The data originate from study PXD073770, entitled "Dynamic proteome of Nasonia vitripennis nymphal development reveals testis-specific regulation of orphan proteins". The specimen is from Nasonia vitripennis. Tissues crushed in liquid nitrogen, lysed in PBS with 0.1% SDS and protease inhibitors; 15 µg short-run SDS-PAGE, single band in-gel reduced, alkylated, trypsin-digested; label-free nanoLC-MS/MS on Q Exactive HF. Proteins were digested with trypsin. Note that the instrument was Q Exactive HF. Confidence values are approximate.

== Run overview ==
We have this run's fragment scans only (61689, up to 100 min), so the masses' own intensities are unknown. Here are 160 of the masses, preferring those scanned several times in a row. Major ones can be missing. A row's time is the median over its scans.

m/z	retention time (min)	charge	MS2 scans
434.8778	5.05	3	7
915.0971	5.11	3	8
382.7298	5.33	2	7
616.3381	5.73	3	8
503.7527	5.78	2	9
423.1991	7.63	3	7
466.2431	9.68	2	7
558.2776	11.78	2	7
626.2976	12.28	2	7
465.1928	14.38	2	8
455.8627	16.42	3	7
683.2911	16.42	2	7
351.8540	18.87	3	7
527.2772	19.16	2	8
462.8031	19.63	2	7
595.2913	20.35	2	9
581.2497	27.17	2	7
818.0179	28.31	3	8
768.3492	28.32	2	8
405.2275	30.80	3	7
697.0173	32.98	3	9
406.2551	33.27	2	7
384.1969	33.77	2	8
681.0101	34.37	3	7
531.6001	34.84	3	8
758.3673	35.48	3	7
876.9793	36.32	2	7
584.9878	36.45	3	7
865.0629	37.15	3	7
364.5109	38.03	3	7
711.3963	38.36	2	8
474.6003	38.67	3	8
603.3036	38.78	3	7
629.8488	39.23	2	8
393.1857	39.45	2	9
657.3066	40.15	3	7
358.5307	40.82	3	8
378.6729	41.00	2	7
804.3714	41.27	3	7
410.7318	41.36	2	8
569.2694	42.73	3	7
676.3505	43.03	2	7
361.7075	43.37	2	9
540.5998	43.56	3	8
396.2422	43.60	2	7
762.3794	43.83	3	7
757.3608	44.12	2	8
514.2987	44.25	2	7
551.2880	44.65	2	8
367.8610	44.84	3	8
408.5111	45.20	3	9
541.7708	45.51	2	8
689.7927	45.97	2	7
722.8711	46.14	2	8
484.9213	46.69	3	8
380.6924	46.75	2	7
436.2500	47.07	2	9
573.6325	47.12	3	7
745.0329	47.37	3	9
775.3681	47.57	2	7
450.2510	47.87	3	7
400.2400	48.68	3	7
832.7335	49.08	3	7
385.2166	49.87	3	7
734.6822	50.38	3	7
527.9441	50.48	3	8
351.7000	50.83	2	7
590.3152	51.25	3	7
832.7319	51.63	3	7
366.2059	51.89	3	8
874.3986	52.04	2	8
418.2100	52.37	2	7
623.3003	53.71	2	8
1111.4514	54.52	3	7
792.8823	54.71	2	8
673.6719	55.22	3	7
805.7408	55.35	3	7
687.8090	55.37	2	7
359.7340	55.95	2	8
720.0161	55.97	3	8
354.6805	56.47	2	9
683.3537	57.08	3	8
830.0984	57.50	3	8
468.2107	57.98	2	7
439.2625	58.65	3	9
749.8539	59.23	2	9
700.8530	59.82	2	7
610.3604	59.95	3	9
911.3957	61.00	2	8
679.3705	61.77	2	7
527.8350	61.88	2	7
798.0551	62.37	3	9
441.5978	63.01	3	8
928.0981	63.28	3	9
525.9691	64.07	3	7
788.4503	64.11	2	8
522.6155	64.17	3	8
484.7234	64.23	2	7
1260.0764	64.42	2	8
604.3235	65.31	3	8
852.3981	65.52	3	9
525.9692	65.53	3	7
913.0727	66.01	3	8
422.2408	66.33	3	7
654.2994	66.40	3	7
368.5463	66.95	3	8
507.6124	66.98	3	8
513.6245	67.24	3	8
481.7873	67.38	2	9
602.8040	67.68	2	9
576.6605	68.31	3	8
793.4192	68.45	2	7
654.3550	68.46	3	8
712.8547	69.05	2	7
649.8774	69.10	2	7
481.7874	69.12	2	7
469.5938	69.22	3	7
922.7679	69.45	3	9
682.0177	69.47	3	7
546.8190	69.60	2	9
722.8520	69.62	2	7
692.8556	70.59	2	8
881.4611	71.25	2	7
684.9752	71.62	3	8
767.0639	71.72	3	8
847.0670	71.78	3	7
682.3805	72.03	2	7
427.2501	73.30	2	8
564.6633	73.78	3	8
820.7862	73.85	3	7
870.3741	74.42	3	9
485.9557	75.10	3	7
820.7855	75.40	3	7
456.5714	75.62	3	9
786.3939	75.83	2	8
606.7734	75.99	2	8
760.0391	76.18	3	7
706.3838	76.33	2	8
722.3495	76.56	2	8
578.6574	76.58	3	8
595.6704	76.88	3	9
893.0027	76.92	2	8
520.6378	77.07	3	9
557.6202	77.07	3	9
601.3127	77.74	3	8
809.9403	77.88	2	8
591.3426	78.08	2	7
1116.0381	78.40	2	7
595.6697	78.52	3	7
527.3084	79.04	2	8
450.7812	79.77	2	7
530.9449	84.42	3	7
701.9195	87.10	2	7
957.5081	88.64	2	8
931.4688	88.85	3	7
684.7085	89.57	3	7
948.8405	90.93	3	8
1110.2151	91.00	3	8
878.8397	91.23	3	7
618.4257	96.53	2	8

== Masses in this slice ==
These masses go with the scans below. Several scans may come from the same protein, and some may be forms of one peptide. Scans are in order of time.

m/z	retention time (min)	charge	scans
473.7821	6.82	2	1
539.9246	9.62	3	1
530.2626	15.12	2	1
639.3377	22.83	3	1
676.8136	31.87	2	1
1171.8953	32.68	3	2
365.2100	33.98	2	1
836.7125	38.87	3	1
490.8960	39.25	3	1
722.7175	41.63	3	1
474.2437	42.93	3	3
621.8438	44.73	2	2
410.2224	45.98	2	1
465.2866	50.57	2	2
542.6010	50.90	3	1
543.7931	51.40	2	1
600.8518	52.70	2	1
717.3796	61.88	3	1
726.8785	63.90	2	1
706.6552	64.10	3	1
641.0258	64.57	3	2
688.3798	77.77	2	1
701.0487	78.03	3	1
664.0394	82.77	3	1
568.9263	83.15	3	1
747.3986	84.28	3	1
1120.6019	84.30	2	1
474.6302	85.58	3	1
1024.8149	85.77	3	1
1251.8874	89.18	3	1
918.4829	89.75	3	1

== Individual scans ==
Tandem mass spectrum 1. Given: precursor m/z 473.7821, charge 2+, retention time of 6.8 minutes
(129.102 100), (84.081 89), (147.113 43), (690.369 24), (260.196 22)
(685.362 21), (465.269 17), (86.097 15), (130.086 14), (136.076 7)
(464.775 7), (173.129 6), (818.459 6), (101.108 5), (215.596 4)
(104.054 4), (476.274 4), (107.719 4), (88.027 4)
Peak labels:
  84.081 imm. K-NH3
  86.097 imm. L/I
  101.108 a1
  129.102 y1-H2O
  130.086 y1-NH3
  147.113 y1
  464.775 precursor-H2O++
  465.269 precursor-NH3++
  476.274 y4
  690.369 y6
  818.459 y7
Candidate: KKVDDITK, probability 85%; KKEIEATK, probability 10%
The evidence is split between these peptides.
Protein: RNA helicase (100121811, A0A7M7GAH5)

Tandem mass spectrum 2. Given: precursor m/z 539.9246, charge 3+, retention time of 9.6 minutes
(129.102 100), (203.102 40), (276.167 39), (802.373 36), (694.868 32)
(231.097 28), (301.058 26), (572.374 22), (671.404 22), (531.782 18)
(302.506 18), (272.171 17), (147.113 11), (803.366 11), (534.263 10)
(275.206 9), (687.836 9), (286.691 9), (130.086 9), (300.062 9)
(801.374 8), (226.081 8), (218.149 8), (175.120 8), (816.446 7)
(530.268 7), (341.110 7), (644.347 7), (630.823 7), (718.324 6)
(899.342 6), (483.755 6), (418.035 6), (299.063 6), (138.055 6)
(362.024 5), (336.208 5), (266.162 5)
Peak labels:
  129.102 y1-H2O
  130.086 y1-NH3
  147.113 y1
  226.081 b2-H2O
  275.206 y2
  286.691 y5++
  341.110 b3-H2O
  572.374 y5
  687.836 y12++
  816.446 y7
  899.342 b8-H2O
Candidate: ENDEDAKDEPTVKK, probability 90%
Protein: Exosome RNA helicase MTR4 (100116475, A0A7M7G698)

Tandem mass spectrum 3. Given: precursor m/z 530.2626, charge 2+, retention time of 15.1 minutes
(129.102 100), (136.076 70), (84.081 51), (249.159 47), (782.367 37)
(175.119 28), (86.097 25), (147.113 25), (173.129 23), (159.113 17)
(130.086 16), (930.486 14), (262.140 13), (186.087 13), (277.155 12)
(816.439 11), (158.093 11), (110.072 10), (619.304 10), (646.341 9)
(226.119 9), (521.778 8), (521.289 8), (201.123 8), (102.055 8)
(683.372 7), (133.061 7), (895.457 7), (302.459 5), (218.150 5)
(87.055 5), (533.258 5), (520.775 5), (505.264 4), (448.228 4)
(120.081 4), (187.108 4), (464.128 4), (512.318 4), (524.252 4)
Peak labels:
  84.081 imm. K-NH3
  86.097 imm. L/I
  87.055 imm. N
  129.102 y1-H2O
  130.086 y1-NH3
  136.076 imm. Y
  147.113 y1
  249.159 a2
  262.140 y2
  277.155 b2
  448.228 y7++
  505.264 y4
  619.304 y5
  782.367 y6
  895.457 y7
Candidate: YLYNKDDK picked at isotope +1, probability 99%
Protein: Spermatogenesis-associated protein 20-like TRX domain-containing protein (A0A7M7IRM1)

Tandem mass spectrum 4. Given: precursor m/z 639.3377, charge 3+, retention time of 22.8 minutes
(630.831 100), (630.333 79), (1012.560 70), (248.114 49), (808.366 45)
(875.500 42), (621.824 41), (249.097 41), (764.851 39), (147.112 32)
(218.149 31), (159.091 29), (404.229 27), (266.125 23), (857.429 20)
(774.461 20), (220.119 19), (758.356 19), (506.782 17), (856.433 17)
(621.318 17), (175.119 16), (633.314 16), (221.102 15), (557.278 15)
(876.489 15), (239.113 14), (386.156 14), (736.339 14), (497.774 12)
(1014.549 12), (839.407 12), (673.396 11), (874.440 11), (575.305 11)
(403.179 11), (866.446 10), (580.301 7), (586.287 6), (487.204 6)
Peak labels: nothing assigned
Candidate: unidentified

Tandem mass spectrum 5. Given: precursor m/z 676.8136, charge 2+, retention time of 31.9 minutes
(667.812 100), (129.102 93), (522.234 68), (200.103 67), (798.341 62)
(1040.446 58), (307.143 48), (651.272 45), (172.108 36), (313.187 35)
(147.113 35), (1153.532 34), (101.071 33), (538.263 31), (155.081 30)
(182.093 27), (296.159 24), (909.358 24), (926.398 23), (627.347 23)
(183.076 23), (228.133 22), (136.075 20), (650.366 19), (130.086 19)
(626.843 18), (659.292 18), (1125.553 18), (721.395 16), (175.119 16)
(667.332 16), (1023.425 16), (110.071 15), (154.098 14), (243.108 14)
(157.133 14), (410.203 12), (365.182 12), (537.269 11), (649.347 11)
Peak labels:
  101.071 a1
  129.102 y1-H2O
  130.086 y1-NH3
  147.113 y1
  172.108 a2
  182.093 b2-H2O
  183.076 b2-NH3
  200.103 b2
  228.133 int(LN)
  243.108 int(NQ)
  296.159 b3-NH3
  307.143 y2
  313.187 b3
  410.203 b4-NH3
  522.234 y4
  538.263 b5-NH3
  651.272 y5
  667.812 precursor-H2O++
  798.341 y6
  926.398 y7
  1023.425 y8-NH3
  1040.446 y8
  1153.532 y9
Candidate: QALNQFESQC[+57.0215]K, probability 90%
Protein: Cleavage and polyadenylation specificity factor subunit 6 (A0A7M7GAM9)

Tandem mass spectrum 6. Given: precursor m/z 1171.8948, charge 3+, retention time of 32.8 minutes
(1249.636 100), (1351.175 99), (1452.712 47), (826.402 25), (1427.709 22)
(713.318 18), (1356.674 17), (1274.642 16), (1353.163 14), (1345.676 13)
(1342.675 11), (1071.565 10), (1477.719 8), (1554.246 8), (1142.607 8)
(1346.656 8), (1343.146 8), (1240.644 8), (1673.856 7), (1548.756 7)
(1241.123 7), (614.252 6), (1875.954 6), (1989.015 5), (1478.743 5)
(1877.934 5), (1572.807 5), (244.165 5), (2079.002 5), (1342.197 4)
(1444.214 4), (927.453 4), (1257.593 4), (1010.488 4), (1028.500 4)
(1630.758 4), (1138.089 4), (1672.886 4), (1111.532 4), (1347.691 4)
Peak labels: nothing assigned
Candidate: not identified

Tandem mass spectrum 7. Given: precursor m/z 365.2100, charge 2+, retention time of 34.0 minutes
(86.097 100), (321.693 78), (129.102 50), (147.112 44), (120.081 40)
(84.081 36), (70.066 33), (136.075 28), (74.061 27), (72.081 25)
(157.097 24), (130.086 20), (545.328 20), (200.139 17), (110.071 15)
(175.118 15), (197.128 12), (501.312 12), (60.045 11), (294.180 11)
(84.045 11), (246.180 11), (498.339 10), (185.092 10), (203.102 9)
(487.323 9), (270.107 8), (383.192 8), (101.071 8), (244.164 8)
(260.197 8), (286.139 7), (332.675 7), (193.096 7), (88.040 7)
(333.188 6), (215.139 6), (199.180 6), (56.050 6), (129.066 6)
Peak labels:
  60.045 a1
  70.066 imm. P
  84.081 imm. K-NH3
  86.097 imm. L/I
  88.040 imm. D
  129.102 y1-H2O
  130.086 y1-NH3
  147.112 y1
  157.097 a2
  185.092 b2
  260.197 y2
  270.107 int(PGD)
  286.139 int(GDL)
  321.693 y6++
  383.192 int(PGDL)
  545.328 y5
Candidate: SPGDLLK, probability 85%; SPAEVVK, probability 10%
The evidence is split between these peptides.
Protein: RNA helicase (100121811, A0A7M7GAH5)

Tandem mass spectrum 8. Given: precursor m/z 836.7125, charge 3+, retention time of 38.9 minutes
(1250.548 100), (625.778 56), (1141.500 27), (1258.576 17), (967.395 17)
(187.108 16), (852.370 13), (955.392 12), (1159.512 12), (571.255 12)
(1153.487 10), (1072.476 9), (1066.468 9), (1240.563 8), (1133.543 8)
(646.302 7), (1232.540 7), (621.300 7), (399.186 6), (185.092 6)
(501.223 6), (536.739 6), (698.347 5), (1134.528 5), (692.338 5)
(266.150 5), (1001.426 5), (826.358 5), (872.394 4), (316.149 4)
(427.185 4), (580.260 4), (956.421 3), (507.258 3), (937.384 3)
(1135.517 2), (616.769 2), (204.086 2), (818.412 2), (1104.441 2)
Peak labels:
  185.092 int(PS)
  187.108 b2
  316.149 b3
  399.186 int(PSVD)
  501.223 b9++
  507.258 y4
  536.739 b10++
  571.255 b11-H2O++
  580.260 b11++
  616.769 y11-H2O++
  621.300 y5
  625.778 y11++
  646.302 b6
  692.338 y6
  852.370 y7
  872.394 b8
  967.395 y8
  1066.468 y9
  1072.476 b10
  1141.500 b11-H2O
  1153.487 y10
  1159.512 b11
  1232.540 y11-H2O
  1240.563 b12-H2O
  1250.548 y11
  1258.576 b12
Candidate: SVESKDPEEASVPSVDC[+57.0215]ANTC[+57.0215]VK, probability 99%
Protein: Spermatogenesis-associated protein 20-like TRX domain-containing protein (A0A7M7IRM1)

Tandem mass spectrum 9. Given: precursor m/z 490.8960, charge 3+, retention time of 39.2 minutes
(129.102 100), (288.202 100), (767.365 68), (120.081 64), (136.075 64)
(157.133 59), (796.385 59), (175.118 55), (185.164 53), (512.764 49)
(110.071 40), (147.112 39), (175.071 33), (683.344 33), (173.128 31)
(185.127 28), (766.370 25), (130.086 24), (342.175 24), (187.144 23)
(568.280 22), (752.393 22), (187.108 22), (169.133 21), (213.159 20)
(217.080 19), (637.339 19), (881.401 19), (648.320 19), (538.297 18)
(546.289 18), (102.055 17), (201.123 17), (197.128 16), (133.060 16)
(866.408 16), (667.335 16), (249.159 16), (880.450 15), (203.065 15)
Peak labels:
  102.055 imm. E
  110.071 imm. H
  175.071 a2
  175.118 y1
  203.065 b2
  288.202 y2
  342.175 y5++
  512.764 y8++
  546.289 y4
  568.280 y9-H2O++
  683.344 y5
Candidate: DSNEPMLHEELR picked at isotope +1, probability 98%
Protein: Thioredoxin domain-containing protein (100123772, A0A7M7G839)

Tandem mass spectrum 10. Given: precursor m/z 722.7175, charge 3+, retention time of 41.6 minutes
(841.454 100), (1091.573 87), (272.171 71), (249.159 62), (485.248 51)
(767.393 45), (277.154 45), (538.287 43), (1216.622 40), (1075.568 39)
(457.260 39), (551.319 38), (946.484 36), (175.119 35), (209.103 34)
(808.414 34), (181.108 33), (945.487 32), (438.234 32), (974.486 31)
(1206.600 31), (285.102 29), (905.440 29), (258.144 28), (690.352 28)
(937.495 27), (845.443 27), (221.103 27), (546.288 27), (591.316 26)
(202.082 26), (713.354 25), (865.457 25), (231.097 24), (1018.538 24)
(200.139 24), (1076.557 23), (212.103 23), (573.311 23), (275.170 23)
Peak labels:
  181.108 int(AH-CO)
  209.103 int(AH)
  212.103 int(PN)
  249.159 a2
  258.144 y2-NH3
  275.170 y2
  277.154 b2
  438.234 y3
  485.248 b4
  538.287 b9++
  546.288 y9++
  551.319 y4
  767.393 y6
  808.414 b14++
  841.454 y14++
  945.487 y16++
  946.484 b16++
  1075.568 b9
  1091.573 y9
  1206.600 y10
Candidate: LYAHPLHKDPNLTDLYQK, probability 90%
Protein: Exosome RNA helicase MTR4 (100116475, A0A7M7G698)

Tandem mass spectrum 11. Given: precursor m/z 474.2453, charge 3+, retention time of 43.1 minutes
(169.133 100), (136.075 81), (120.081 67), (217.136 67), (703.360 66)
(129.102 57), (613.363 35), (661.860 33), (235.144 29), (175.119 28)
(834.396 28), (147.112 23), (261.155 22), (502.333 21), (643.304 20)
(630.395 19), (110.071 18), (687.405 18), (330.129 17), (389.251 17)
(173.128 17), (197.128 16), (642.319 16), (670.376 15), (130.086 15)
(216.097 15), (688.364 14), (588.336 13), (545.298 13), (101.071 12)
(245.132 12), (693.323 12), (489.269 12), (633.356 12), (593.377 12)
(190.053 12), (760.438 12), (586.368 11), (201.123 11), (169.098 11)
Peak labels:
  136.075 imm. Y
  175.119 y1
  613.363 y5
  643.304 b5
Candidate: LREDEYPLEVR picked at isotope +2, probability 45%; TEATSIAHHPTQK, probability 10%
The evidence is split between these peptides.
Protein: Ras association domain-containing protein 2 (100119694, A0A7M7LLX5), if the peptide is right

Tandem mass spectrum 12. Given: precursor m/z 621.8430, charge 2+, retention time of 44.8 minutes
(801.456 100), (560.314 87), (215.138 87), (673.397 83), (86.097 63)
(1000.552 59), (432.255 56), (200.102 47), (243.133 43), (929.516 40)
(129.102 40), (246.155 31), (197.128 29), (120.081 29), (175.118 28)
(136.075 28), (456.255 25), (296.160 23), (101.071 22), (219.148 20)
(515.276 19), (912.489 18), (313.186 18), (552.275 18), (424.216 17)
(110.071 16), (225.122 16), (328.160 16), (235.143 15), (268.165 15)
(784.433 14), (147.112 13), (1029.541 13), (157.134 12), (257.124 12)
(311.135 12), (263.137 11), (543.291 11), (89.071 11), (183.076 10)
Peak labels:
  86.097 imm. L/I
  101.071 imm. Q
  175.118 y1
  200.102 int(AQ)
  215.138 a2
  225.122 b2-H2O
  243.133 b2
  246.155 y2
  257.124 int(QQ)
  296.160 b3-H2O
  313.186 int(LAQ)
  328.160 int(AQQ)
  424.216 b4-H2O
  432.255 y4
  456.255 y8-H2O++
  543.291 y5-NH3
  552.275 b5-H2O
  560.314 y5
  673.397 y6
  784.433 y7-NH3
  801.456 y7
  912.489 y8-NH3
  929.516 y8
  1000.552 y9
Candidate: ELAQQIQSVAR, probability 99%
Protein: RNA helicase (100121811, A0A7M7GAH5)

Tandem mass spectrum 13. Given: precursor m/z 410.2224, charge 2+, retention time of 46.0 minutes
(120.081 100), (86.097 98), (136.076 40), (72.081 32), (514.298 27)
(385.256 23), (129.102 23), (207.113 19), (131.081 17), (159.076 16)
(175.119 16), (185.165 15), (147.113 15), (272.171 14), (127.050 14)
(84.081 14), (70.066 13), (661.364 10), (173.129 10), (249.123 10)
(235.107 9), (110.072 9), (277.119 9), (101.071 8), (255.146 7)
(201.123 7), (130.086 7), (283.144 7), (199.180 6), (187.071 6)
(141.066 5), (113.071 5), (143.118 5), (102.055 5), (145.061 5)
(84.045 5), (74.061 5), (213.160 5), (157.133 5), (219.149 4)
Peak labels:
  70.066 imm. P
  84.045 imm. E-H2O
  86.097 imm. L/I
  102.055 imm. E
  120.081 imm. F
  131.081 a2
  141.066 b2-H2O
  159.076 b2
  175.119 y1
  207.113 int(SF-CO)
  235.107 int(SF)
  249.123 int(FE-CO)
  255.146 y2-NH3
  272.171 y2
  277.119 int(FE)
  385.256 y3
  514.298 y4
  661.364 y5
Candidate: ASFELPR, probability 99%
Protein: Spermidine synthase (100123985, A0A7M7GCS5)

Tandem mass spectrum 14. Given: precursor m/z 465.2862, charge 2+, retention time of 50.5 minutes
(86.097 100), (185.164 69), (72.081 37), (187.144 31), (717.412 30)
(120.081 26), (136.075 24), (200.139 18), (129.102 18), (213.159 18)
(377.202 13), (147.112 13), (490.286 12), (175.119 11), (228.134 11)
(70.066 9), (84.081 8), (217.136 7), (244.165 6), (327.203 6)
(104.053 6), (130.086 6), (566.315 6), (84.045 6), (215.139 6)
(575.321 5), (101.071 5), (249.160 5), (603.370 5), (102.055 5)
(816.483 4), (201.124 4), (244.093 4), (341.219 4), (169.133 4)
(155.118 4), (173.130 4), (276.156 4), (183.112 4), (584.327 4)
Peak labels:
  72.081 imm. V
  84.045 imm. E-H2O
  84.081 imm. K-NH3
  86.097 imm. L/I
  102.055 imm. E
  129.102 y1-H2O
  130.086 y1-NH3
  147.112 y1
  185.164 a2
  187.144 int(LT-CO)
  200.139 int(NI-CO)
  213.159 b2
  215.139 int(LT)
  228.134 int(NI)
  276.156 y2
  327.203 b3
  341.219 int(NIL)
  377.202 y3
  490.286 y4
  603.370 y5
  717.412 y6
  816.483 y7
Candidate: LVNILTEK, probability 99%
Protein: Thioredoxin domain-containing protein (100123772, A0A7M7G839)

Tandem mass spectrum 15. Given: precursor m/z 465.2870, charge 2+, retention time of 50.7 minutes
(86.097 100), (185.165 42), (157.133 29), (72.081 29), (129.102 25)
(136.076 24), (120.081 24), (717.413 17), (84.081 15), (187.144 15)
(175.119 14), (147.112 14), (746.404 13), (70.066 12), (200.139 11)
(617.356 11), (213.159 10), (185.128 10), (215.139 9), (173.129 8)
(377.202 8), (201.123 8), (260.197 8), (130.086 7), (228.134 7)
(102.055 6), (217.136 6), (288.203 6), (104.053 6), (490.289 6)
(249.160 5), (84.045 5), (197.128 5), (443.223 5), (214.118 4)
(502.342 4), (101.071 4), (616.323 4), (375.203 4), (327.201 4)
The same precursor as scan 14 and at about the same time. Recurring here: that scan's b2, b3, y1, y3, y4 and y6.
Peak labels:
  72.081 imm. V
  84.045 imm. E-H2O
  84.081 imm. K-NH3
  86.097 imm. L/I
  102.055 imm. E
  129.102 y1-H2O
  130.086 y1-NH3
  147.112 y1
  185.165 a2
  187.144 int(LT-CO)
  197.128 int(LT-H2O)
  200.139 int(NI-CO)
  213.159 b2
  214.118 int(VN)
  215.139 int(LT)
  228.134 int(NI)
  327.201 b3
  377.202 y3
  490.289 y4
  717.413 y6
Candidate: LVNILTEK, probability 99%
Protein: Thioredoxin domain-containing protein (100123772, A0A7M7G839)

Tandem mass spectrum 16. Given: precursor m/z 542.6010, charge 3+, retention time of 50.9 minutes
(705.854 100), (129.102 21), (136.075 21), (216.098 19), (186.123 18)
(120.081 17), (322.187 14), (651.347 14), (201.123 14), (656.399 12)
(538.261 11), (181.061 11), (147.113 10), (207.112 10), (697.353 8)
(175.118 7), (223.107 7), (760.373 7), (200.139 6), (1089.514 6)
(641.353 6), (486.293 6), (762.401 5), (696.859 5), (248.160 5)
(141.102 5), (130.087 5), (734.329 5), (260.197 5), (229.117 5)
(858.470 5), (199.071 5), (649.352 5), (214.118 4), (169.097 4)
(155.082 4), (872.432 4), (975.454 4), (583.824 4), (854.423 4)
Peak labels:
  120.081 imm. F
  136.075 imm. Y
  175.118 y1
  199.071 b2-NH3
  201.123 int(LS)
  216.098 b2
  322.187 y2
  538.261 y4
  651.347 y5
  705.854 y11++
  975.454 b8
Candidate: SQPERDYVLSEFR, probability 90%
Protein: RNA helicase (100121811, A0A7M7GAH5)

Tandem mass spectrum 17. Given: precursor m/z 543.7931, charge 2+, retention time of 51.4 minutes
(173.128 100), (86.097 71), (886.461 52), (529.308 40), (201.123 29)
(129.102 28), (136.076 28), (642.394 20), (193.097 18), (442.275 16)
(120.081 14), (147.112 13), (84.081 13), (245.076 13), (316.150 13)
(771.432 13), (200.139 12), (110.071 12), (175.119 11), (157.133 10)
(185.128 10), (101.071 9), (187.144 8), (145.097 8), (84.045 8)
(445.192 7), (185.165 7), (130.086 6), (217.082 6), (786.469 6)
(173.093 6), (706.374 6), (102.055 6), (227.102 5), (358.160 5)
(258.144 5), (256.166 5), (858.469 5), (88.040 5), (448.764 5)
Peak labels:
  84.045 imm. E-H2O
  86.097 imm. L/I
  88.040 imm. D
  102.055 imm. E
  173.128 a2
  175.119 y1
  201.123 b2
  217.082 int(DE-CO)
  245.076 int(DE)
  258.144 int(LSG)
  316.150 b3
  358.160 int(IDE)
  442.275 y4
  445.192 b4
  529.308 y5
  642.394 y6
  771.432 y7
  886.461 y8
Candidate: SIDELSGPLR, probability 99%
Protein: Exosome RNA helicase MTR4 (100116475, A0A7M7G698)

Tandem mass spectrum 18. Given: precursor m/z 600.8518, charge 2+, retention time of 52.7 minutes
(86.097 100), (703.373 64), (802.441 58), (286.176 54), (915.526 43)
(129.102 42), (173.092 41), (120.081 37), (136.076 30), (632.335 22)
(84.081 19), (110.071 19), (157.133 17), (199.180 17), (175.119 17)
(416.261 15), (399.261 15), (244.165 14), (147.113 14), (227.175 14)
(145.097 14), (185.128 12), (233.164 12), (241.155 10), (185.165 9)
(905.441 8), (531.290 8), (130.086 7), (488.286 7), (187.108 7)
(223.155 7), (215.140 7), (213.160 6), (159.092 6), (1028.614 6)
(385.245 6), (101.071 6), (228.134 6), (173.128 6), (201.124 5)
Peak labels:
  86.097 imm. L/I
  145.097 a2
  157.133 int(AI-CO)
  173.092 b2
  175.119 y1
  185.128 int(AI)
  185.165 int(LV-CO)
  199.180 int(IL-CO)
  213.160 int(LV)
  227.175 int(IL)
  286.176 b3
  385.245 int(LVAT)
  399.261 b4
  416.261 y4
  531.290 y5
  632.335 y6
  703.373 y7
  802.441 y8
  915.526 y9
  1028.614 y10
Candidate: TAILVATDVAAR, probability 99%
Protein: RNA helicase (100121811, A0A7M7GAH5)

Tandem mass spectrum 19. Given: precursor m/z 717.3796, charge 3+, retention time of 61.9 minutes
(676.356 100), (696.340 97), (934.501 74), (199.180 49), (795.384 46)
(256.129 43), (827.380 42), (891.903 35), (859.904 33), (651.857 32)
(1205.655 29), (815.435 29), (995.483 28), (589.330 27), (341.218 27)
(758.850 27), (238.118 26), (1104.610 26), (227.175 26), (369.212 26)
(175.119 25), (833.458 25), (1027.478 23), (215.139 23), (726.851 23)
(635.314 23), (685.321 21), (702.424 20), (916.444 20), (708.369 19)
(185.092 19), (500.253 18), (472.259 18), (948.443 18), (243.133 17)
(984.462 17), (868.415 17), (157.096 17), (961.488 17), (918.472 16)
Peak labels:
  199.180 a2
  227.175 b2
  815.435 y14++
  961.488 y16++
Candidate: ILYEGQSEYQHVLVLQTK picked at isotope +2, probability 35%; SGKPDELLHHYGIDAVSIAK, probability 15%
The evidence is split between these peptides.
Protein: Spermidine synthase (100123985, A0A7M7GCS5), if the peptide is right

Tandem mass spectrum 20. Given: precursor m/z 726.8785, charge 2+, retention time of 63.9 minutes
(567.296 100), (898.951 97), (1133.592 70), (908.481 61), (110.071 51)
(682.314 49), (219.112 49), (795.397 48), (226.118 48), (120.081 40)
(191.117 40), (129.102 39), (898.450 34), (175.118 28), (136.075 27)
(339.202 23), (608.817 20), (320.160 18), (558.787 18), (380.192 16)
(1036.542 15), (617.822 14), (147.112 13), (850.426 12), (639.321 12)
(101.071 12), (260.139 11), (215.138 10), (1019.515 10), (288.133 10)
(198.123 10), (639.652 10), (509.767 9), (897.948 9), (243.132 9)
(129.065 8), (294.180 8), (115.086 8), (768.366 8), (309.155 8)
Peak labels:
  101.071 imm. Q
  120.081 imm. F
  136.075 imm. Y
  175.118 y1
  191.117 a2
  198.123 int(PQ-CO)
  219.112 b2
  226.118 int(PQ)
  320.160 b3
  339.202 int(PQL)
  509.767 y8-H2O++
  558.787 y9-NH3++
  608.817 y10-H2O++
  617.822 y10++
  682.314 y5
  795.397 y6
  908.481 y7
  1019.515 y8-NH3
  1036.542 y8
  1133.592 y9
Candidate: AFTPQLIDTYQR, probability 99%
Protein: Thioredoxin domain-containing protein (100123772, A0A7M7G839)

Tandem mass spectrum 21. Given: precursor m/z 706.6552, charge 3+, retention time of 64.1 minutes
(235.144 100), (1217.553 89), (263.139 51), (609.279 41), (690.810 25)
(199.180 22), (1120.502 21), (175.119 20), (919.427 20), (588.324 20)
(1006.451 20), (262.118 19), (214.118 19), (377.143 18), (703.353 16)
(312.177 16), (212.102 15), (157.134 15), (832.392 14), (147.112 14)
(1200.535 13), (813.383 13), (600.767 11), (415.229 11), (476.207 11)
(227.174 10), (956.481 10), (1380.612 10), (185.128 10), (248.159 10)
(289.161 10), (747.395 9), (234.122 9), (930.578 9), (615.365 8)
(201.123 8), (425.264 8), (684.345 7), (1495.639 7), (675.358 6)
Peak labels:
  175.119 y1
  212.102 int(PN)
  214.118 int(VN)
  234.122 int(NF-CO)
  235.144 a2
  262.118 int(NF)
  263.139 b2
  312.177 y2
  377.143 int(NFD)
  425.264 y3
  588.324 y4
  600.767 y10-NH3++
  609.279 y10++
  690.810 y11++
  703.353 y5
  832.392 y6
  919.427 y7
  1006.451 y8
  1120.502 y9
  1200.535 y10-NH3
  1217.553 y10
  1380.612 y11
  1495.639 y12
Candidate: YVVNFDYPNSSEDYIHR, probability 99%
Protein: RNA helicase (100121811, A0A7M7GAH5)

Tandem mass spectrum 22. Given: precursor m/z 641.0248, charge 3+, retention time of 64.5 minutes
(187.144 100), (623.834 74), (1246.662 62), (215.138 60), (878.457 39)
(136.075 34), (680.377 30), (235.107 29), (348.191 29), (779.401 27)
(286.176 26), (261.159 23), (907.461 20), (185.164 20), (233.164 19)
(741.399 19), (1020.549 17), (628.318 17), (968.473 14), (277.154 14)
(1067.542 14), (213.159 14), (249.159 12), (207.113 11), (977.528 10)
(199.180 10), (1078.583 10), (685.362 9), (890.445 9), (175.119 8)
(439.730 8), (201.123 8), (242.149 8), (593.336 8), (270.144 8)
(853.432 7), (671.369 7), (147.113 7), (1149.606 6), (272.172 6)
Peak labels:
  136.075 imm. Y
  175.119 y1
  187.144 a2
  201.123 int(TV)
  207.113 int(AY-CO)
  215.138 b2
  235.107 int(AY)
  249.159 int(YI-CO)
  270.144 int(PAT)
  272.172 y2
  277.154 int(YI)
  286.176 b3
  348.191 int(LAY)
  439.730 y7++
  623.834 y11++
  628.318 y5
  671.369 y12-H2O++
  680.377 y12++
  741.399 y6
  878.457 y7
  977.528 y8
  1078.583 y9
  1149.606 y10
  1246.662 y11
Candidate: TLAYILPATVHINNQPR, probability 99%
Protein: RNA helicase (100121811, A0A7M7GAH5)

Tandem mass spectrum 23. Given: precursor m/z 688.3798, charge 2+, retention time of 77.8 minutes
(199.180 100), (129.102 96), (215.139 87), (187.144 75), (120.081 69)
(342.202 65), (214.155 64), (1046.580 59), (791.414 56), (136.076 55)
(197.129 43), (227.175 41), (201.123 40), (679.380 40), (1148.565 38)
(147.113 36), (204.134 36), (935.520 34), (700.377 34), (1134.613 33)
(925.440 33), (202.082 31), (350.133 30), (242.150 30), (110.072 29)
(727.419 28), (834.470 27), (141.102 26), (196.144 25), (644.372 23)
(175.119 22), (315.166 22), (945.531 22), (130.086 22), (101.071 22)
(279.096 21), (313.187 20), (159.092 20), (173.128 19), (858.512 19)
Peak labels:
  101.071 a1
  120.081 imm. F
  129.102 y1-H2O
  130.086 y1-NH3
  147.113 y1
  204.134 y2
  214.155 a2
  242.150 b2
  313.187 b3
  315.166 y3-H2O
  679.380 precursor-H2O++
  834.470 y8
  935.520 y9
  1134.613 y11
Candidate: QIAQTFGALLEGK, probability 99%
Protein: Sepiapterin reductase (A0A7M7ITD1)

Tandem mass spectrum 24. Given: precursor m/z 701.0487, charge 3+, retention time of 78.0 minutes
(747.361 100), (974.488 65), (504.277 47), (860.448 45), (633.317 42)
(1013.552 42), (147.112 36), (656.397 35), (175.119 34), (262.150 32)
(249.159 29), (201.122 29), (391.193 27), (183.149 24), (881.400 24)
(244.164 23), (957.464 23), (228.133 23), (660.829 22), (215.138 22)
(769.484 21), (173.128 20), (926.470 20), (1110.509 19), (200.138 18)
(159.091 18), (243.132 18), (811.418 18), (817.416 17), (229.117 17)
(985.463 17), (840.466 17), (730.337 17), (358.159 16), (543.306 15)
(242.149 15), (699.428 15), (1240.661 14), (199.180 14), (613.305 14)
Peak labels:
  175.119 y1
  200.138 int(IN-CO)
  201.122 int(DI-CO)
  215.138 int(LE-CO)
  228.133 int(IN)
  229.117 int(DI)
  243.132 int(LE)
  262.150 y2
  358.159 int(LED)
  391.193 y3
  504.277 y4
  543.306 b5
  633.317 y5
  656.397 b6
  730.337 y6-NH3
  747.361 y6
  769.484 b7
  860.448 y7
  957.464 y8-NH3
  974.488 y8
  1013.552 b9
Candidate: LKTEAILEDINLNEIESR picked at isotope +1, probability 99%
Protein: Exosome RNA helicase MTR4 (100116475, A0A7M7G698)

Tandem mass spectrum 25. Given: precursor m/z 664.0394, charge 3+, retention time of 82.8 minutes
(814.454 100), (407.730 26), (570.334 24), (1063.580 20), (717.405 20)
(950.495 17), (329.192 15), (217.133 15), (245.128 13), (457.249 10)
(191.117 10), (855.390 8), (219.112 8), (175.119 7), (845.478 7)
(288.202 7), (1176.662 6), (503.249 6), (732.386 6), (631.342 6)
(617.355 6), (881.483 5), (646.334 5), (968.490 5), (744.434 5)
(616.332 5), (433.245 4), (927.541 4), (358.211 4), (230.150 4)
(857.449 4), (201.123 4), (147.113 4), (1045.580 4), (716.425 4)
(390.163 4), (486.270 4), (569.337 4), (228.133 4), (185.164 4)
Peak labels:
  175.119 y1
  191.117 a2
  217.133 int(PF-CO)
  219.112 b2
  230.150 int(TK)
  245.128 int(PF)
  329.192 y3
  358.211 int(LPF)
  390.163 int(PEY)
  407.730 y7++
  433.245 b4
  457.249 y4
  486.270 int(PFLQ)
  503.249 int(PEYL)
  570.334 y5
  616.332 int(PEYLL)
  717.405 y6
  814.454 y7
  927.541 y8
  950.495 b8
  1063.580 b9
  1176.662 b10
Candidate: AFLTKPEYLLPFLQPGR, probability 90%
Protein: Exosome RNA helicase MTR4 (100116475, A0A7M7G698)

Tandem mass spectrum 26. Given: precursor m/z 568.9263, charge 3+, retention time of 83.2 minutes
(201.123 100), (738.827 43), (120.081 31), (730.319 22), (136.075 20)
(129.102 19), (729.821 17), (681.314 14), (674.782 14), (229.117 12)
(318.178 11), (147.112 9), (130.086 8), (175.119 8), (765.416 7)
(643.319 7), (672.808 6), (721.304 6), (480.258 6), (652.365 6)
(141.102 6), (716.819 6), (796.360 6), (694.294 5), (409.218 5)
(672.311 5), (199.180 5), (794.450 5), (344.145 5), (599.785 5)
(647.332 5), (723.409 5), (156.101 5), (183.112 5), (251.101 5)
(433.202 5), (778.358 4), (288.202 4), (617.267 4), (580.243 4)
Peak labels: nothing assigned
Candidate: no reliable match

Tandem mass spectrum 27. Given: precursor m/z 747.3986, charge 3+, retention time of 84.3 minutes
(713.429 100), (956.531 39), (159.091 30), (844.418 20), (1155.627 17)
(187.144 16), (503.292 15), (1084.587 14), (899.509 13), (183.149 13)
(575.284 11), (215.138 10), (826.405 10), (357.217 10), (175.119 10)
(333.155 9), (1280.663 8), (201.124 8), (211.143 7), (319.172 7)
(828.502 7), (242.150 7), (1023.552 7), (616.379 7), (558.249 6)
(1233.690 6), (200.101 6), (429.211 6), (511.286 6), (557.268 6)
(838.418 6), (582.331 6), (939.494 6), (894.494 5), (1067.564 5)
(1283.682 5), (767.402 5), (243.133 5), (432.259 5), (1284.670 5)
Peak labels:
  159.091 imm. W
  175.119 y1
  183.149 int(PI-CO)
  200.101 int(QA)
  201.124 int(LS)
  211.143 int(PI)
  215.138 int(LE-CO)
  242.150 int(IQ)
  243.133 int(LE)
  319.172 y3
  333.155 b3
  357.217 y7++
  429.211 b4-NH3
  432.259 y4
  503.292 y5
  511.286 int(PTAIQ)
  557.268 b5-H2O
  558.249 b5-NH3
  575.284 b5
  616.379 y6
  713.429 y7
  826.405 b8-H2O
  844.418 b8
  899.509 y8
  939.494 b9-H2O
  956.531 y9
  1084.587 y10
  1155.627 y11
  1283.682 y12
  1284.670 b12
Candidate: QGFLEPTAIQAQGWPIALSGR, probability 99%
Protein: RNA helicase (100121811, A0A7M7GAH5)

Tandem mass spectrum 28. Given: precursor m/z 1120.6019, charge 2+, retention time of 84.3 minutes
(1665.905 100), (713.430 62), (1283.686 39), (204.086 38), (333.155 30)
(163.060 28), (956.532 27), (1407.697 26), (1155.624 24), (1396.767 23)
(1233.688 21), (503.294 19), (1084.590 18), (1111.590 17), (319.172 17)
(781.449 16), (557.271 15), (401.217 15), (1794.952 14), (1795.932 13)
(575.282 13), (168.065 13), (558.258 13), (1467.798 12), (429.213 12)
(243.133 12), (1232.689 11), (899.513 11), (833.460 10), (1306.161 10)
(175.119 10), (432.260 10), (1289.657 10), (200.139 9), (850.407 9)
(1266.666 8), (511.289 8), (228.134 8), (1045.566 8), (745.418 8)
Same neutral mass as scan 27, in a different charge state and at about the same time. The peaks in common include scan 27's y4, y5, y7, y8, y9, y10, y11 and y12.
Peak labels:
  175.119 y1
  243.133 int(LE)
  319.172 y3
  333.155 b3
  429.213 b4-NH3
  432.260 y4
  503.294 y5
  511.289 int(PTAIQ)
  557.271 b5-H2O
  558.258 b5-NH3
  575.282 b5
  713.430 y7
  833.460 y16++
  899.513 y8
  956.532 y9
  1084.590 y10
  1111.590 precursor-H2O++
  1155.624 y11
  1283.686 y12
  1396.767 y13
  1467.798 y14
  1665.905 y16
  1794.952 y17
Candidate: QGFLEPTAIQAQGWPIALSGR, probability 90%
Protein: RNA helicase (100121811, A0A7M7GAH5)

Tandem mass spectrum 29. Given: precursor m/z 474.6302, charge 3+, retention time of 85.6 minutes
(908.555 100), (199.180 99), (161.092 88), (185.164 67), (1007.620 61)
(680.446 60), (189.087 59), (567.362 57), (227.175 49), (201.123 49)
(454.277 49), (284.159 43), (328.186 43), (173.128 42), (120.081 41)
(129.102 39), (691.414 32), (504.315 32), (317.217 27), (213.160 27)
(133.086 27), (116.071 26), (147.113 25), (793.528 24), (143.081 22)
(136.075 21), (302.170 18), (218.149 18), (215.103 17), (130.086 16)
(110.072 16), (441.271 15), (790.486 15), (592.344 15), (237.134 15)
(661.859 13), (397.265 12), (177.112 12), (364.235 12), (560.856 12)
Peak labels:
  110.072 imm. H
  129.102 y1-H2O
  130.086 y1-NH3
  147.113 y1
  161.092 a2
  185.164 int(IV-CO)
  189.087 b2
  199.180 int(II-CO)
  201.123 y2-NH3
  213.160 int(IV)
  215.103 int(VD)
  218.149 y2
  227.175 int(II)
  237.134 int(HV)
  284.159 b3-H2O
  302.170 b3
  317.217 y3
  328.186 int(IVD)
  364.235 int(LLH)
  397.265 y7++
  441.271 int(IIVD)
  454.277 y4
  504.315 y9++
  560.856 y10++
  567.362 y5
  680.446 y6
  793.528 y7
  908.555 y8
  1007.620 y9
Candidate: TSIIVDILLHVAK, probability 99%
Protein: Exosome RNA helicase MTR4 (100116475, A0A7M7G698)

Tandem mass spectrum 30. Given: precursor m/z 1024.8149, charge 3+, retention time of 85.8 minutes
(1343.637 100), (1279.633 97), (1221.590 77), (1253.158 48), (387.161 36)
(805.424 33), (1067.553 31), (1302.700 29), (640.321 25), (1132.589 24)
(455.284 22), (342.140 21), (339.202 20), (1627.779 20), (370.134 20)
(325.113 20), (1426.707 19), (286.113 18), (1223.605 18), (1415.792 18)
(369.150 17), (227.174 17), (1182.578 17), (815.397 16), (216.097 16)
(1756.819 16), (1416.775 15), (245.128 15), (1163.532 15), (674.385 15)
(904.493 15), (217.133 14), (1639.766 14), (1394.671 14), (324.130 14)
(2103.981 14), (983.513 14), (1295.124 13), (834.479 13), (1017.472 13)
Peak labels:
  216.097 int(NT)
  217.133 int(PF-CO)
  245.128 int(PF)
  286.113 b3
  339.202 int(PIQ)
  369.150 b4-H2O
  370.134 b4-NH3
  387.161 b4
  640.321 y10++
  674.385 y5
  805.424 y6
  904.493 y7
  1067.553 y8
  1182.578 y9
  1221.590 y20++
  1279.633 y10
  1295.124 y21++
  1343.637 y22++
  1426.707 y11
  1627.779 y13
  1756.819 y14
  2103.981 y17
Candidate: GNNTPFPIQAFEESNFPDYVMEEIRK, probability 99%
Protein: RNA helicase (100121811, A0A7M7GAH5)

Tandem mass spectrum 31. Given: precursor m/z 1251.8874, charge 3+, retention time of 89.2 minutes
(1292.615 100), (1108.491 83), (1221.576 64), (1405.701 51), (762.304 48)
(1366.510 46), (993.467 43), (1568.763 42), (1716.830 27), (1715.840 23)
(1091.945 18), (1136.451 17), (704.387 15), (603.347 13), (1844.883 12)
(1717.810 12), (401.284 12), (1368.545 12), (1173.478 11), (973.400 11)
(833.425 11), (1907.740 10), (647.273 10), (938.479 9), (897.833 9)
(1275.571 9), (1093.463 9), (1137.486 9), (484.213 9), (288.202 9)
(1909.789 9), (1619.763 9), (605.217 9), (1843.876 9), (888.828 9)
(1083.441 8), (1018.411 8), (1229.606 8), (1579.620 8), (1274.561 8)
Peak labels:
  288.202 y2
  401.284 y3
  484.213 b4
  603.347 y5
  605.217 int(PNYDD)
  647.273 b5
  704.387 y6
  762.304 b6
  833.425 y7
  888.828 b15-H2O++
  897.833 b15++
  973.400 b8
  993.467 y8
  1018.411 b17++
  1083.441 b18-NH3++
  1091.945 b18++
  1108.491 y9
  1136.451 b9
  1173.478 b19++
  1221.576 y10
  1275.571 y11-NH3
  1292.615 y11
  1366.510 b11
  1405.701 y12
  1568.763 y13
  1715.840 y14
  1716.830 y14 iso1
  1843.876 y15
  1844.883 y15 iso1
  1907.740 b16
Candidate: DRPDYDPNYDDPDDTLQFYIALDC[+57.0215]ETSDILR picked at isotope +3, probability 99%
Protein: Thioredoxin domain-containing protein (100123772, A0A7M7G839)

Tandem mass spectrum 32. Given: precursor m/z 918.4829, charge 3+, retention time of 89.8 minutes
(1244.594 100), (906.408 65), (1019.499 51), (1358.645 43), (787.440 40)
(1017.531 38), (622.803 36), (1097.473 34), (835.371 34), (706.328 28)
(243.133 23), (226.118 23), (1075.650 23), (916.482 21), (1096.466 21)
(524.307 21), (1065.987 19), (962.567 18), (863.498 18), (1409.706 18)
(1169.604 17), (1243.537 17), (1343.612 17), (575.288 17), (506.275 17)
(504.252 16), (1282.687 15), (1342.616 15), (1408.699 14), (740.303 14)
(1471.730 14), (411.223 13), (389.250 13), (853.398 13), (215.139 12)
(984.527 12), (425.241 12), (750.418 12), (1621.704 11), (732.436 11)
Peak labels:
  215.139 a2
  226.118 int(PQ)
  243.133 b2
  425.241 b4-H2O
  504.252 y4
  524.307 b5-H2O
  575.288 y5
  622.803 y11++
  706.328 y6
  835.371 y7
  906.408 y8
  984.527 b9
  1019.499 y9
  1169.604 b11
  1244.594 y11
  1282.687 b12
  1358.645 y12
  1471.730 y13
Candidate: ELISVLEEAGQIINPQLAEMANSQR, probability 90%
Protein: RNA helicase (100121811, A0A7M7GAH5)
Probably mixed in: HYFYELDQFVYDITEGQNVITR, charge 3, m/z 917.44; its peaks: y3 389.250, b5 740.303, y7 787.440, y8 916.482, y9 1017.531, b8 1096.466, b9 1243.537, b10 1342.616, y12 1408.699

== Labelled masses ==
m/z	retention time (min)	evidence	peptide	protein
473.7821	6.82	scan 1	KKVDDITK	RNA helicase (A0A7M7GAH5)
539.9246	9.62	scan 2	ENDEDAKDEPTVKK	Exosome RNA helicase MTR4 (A0A7M7G698)
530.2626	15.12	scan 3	YLYNKDDK picked at isotope +1	Spermatogenesis-associated protein 20-like TRX domain-containing protein (A0A7M7IRM1)
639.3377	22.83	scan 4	unknown	-
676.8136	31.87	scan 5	QALNQFESQC[+57.0215]K	Cleavage and polyadenylation specificity factor subunit 6 (A0A7M7GAM9)
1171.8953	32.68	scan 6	unknown	-
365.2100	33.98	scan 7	SPGDLLK	RNA helicase (A0A7M7GAH5)
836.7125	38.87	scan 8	SVESKDPEEASVPSVDC[+57.0215]ANTC[+57.0215]VK	Spermatogenesis-associated protein 20-like TRX domain-containing protein (A0A7M7IRM1)
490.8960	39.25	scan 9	DSNEPMLHEELR picked at isotope +1	Thioredoxin domain-containing protein (A0A7M7G839)
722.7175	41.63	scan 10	LYAHPLHKDPNLTDLYQK	Exosome RNA helicase MTR4 (A0A7M7G698)
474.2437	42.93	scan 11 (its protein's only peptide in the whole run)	LREDEYPLEVR picked at isotope +2 (only a guess)	Ras association domain-containing protein 2 (A0A7M7LLX5), if the peptide is right (rests on one peptide)
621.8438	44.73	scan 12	ELAQQIQSVAR	RNA helicase (A0A7M7GAH5)
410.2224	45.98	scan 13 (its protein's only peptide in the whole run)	ASFELPR	Spermidine synthase (A0A7M7GCS5) (rests on one peptide)
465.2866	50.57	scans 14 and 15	LVNILTEK	Thioredoxin domain-containing protein (A0A7M7G839)
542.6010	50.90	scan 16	SQPERDYVLSEFR	RNA helicase (A0A7M7GAH5)
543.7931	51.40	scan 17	SIDELSGPLR	Exosome RNA helicase MTR4 (A0A7M7G698)
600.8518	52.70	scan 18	TAILVATDVAAR	RNA helicase (A0A7M7GAH5)
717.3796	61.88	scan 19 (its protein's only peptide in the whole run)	ILYEGQSEYQHVLVLQTK picked at isotope +2 (only a guess)	Spermidine synthase (A0A7M7GCS5), if the peptide is right (rests on one peptide)
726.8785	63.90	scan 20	AFTPQLIDTYQR	Thioredoxin domain-containing protein (A0A7M7G839)
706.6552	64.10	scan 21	YVVNFDYPNSSEDYIHR	RNA helicase (A0A7M7GAH5)
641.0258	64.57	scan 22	TLAYILPATVHINNQPR	RNA helicase (A0A7M7GAH5)
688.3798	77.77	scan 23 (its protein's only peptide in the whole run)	QIAQTFGALLEGK	Sepiapterin reductase (A0A7M7ITD1) (rests on one peptide)
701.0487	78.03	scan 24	LKTEAILEDINLNEIESR picked at isotope +1	Exosome RNA helicase MTR4 (A0A7M7G698)
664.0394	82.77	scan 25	AFLTKPEYLLPFLQPGR	Exosome RNA helicase MTR4 (A0A7M7G698)
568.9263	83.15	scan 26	unknown	-
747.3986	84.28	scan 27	QGFLEPTAIQAQGWPIALSGR	RNA helicase (A0A7M7GAH5)
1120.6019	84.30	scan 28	QGFLEPTAIQAQGWPIALSGR	RNA helicase (A0A7M7GAH5)
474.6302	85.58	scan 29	TSIIVDILLHVAK	Exosome RNA helicase MTR4 (A0A7M7G698)
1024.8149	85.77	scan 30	GNNTPFPIQAFEESNFPDYVMEEIRK	RNA helicase (A0A7M7GAH5)
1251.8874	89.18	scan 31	DRPDYDPNYDDPDDTLQFYIALDC[+57.0215]ETSDILR picked at isotope +3	Thioredoxin domain-containing protein (A0A7M7G839)
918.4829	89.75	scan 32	ELISVLEEAGQIINPQLAEMANSQR	RNA helicase (A0A7M7GAH5)

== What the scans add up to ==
- Scans 1, 7, 12, 16, 18, 21, 22, 27, 28, 30 and 32: 10 peptides of RNA helicase (100121811, A0A7M7GAH5). These scans cover residues 55-61, 105-151, 164-180, 197-207, 371-378, 395-407, 411-422, 431-447 and 474-498 of its 777 residues.
- Scans 2, 10, 17, 24, 25 and 29: 6 peptides of Exosome RNA helicase MTR4 (100116475, A0A7M7G698). These scans cover residues 30-61, 607-623, 655-667, 763-780 and 883-892 of its 1001 residues.
- Scans 3 and 8: 2 peptides of Spermatogenesis-associated protein 20-like TRX domain-containing protein (A0A7M7IRM1). These scans cover residues 232-254 and 547-554 of its 798 residues.
- Scans 9, 14, 15, 20 and 31: 4 peptides of Thioredoxin domain-containing protein (100123772, A0A7M7G839). These scans cover residues 226-237, 255-266, 356-363 and 402-432 of its 495 residues.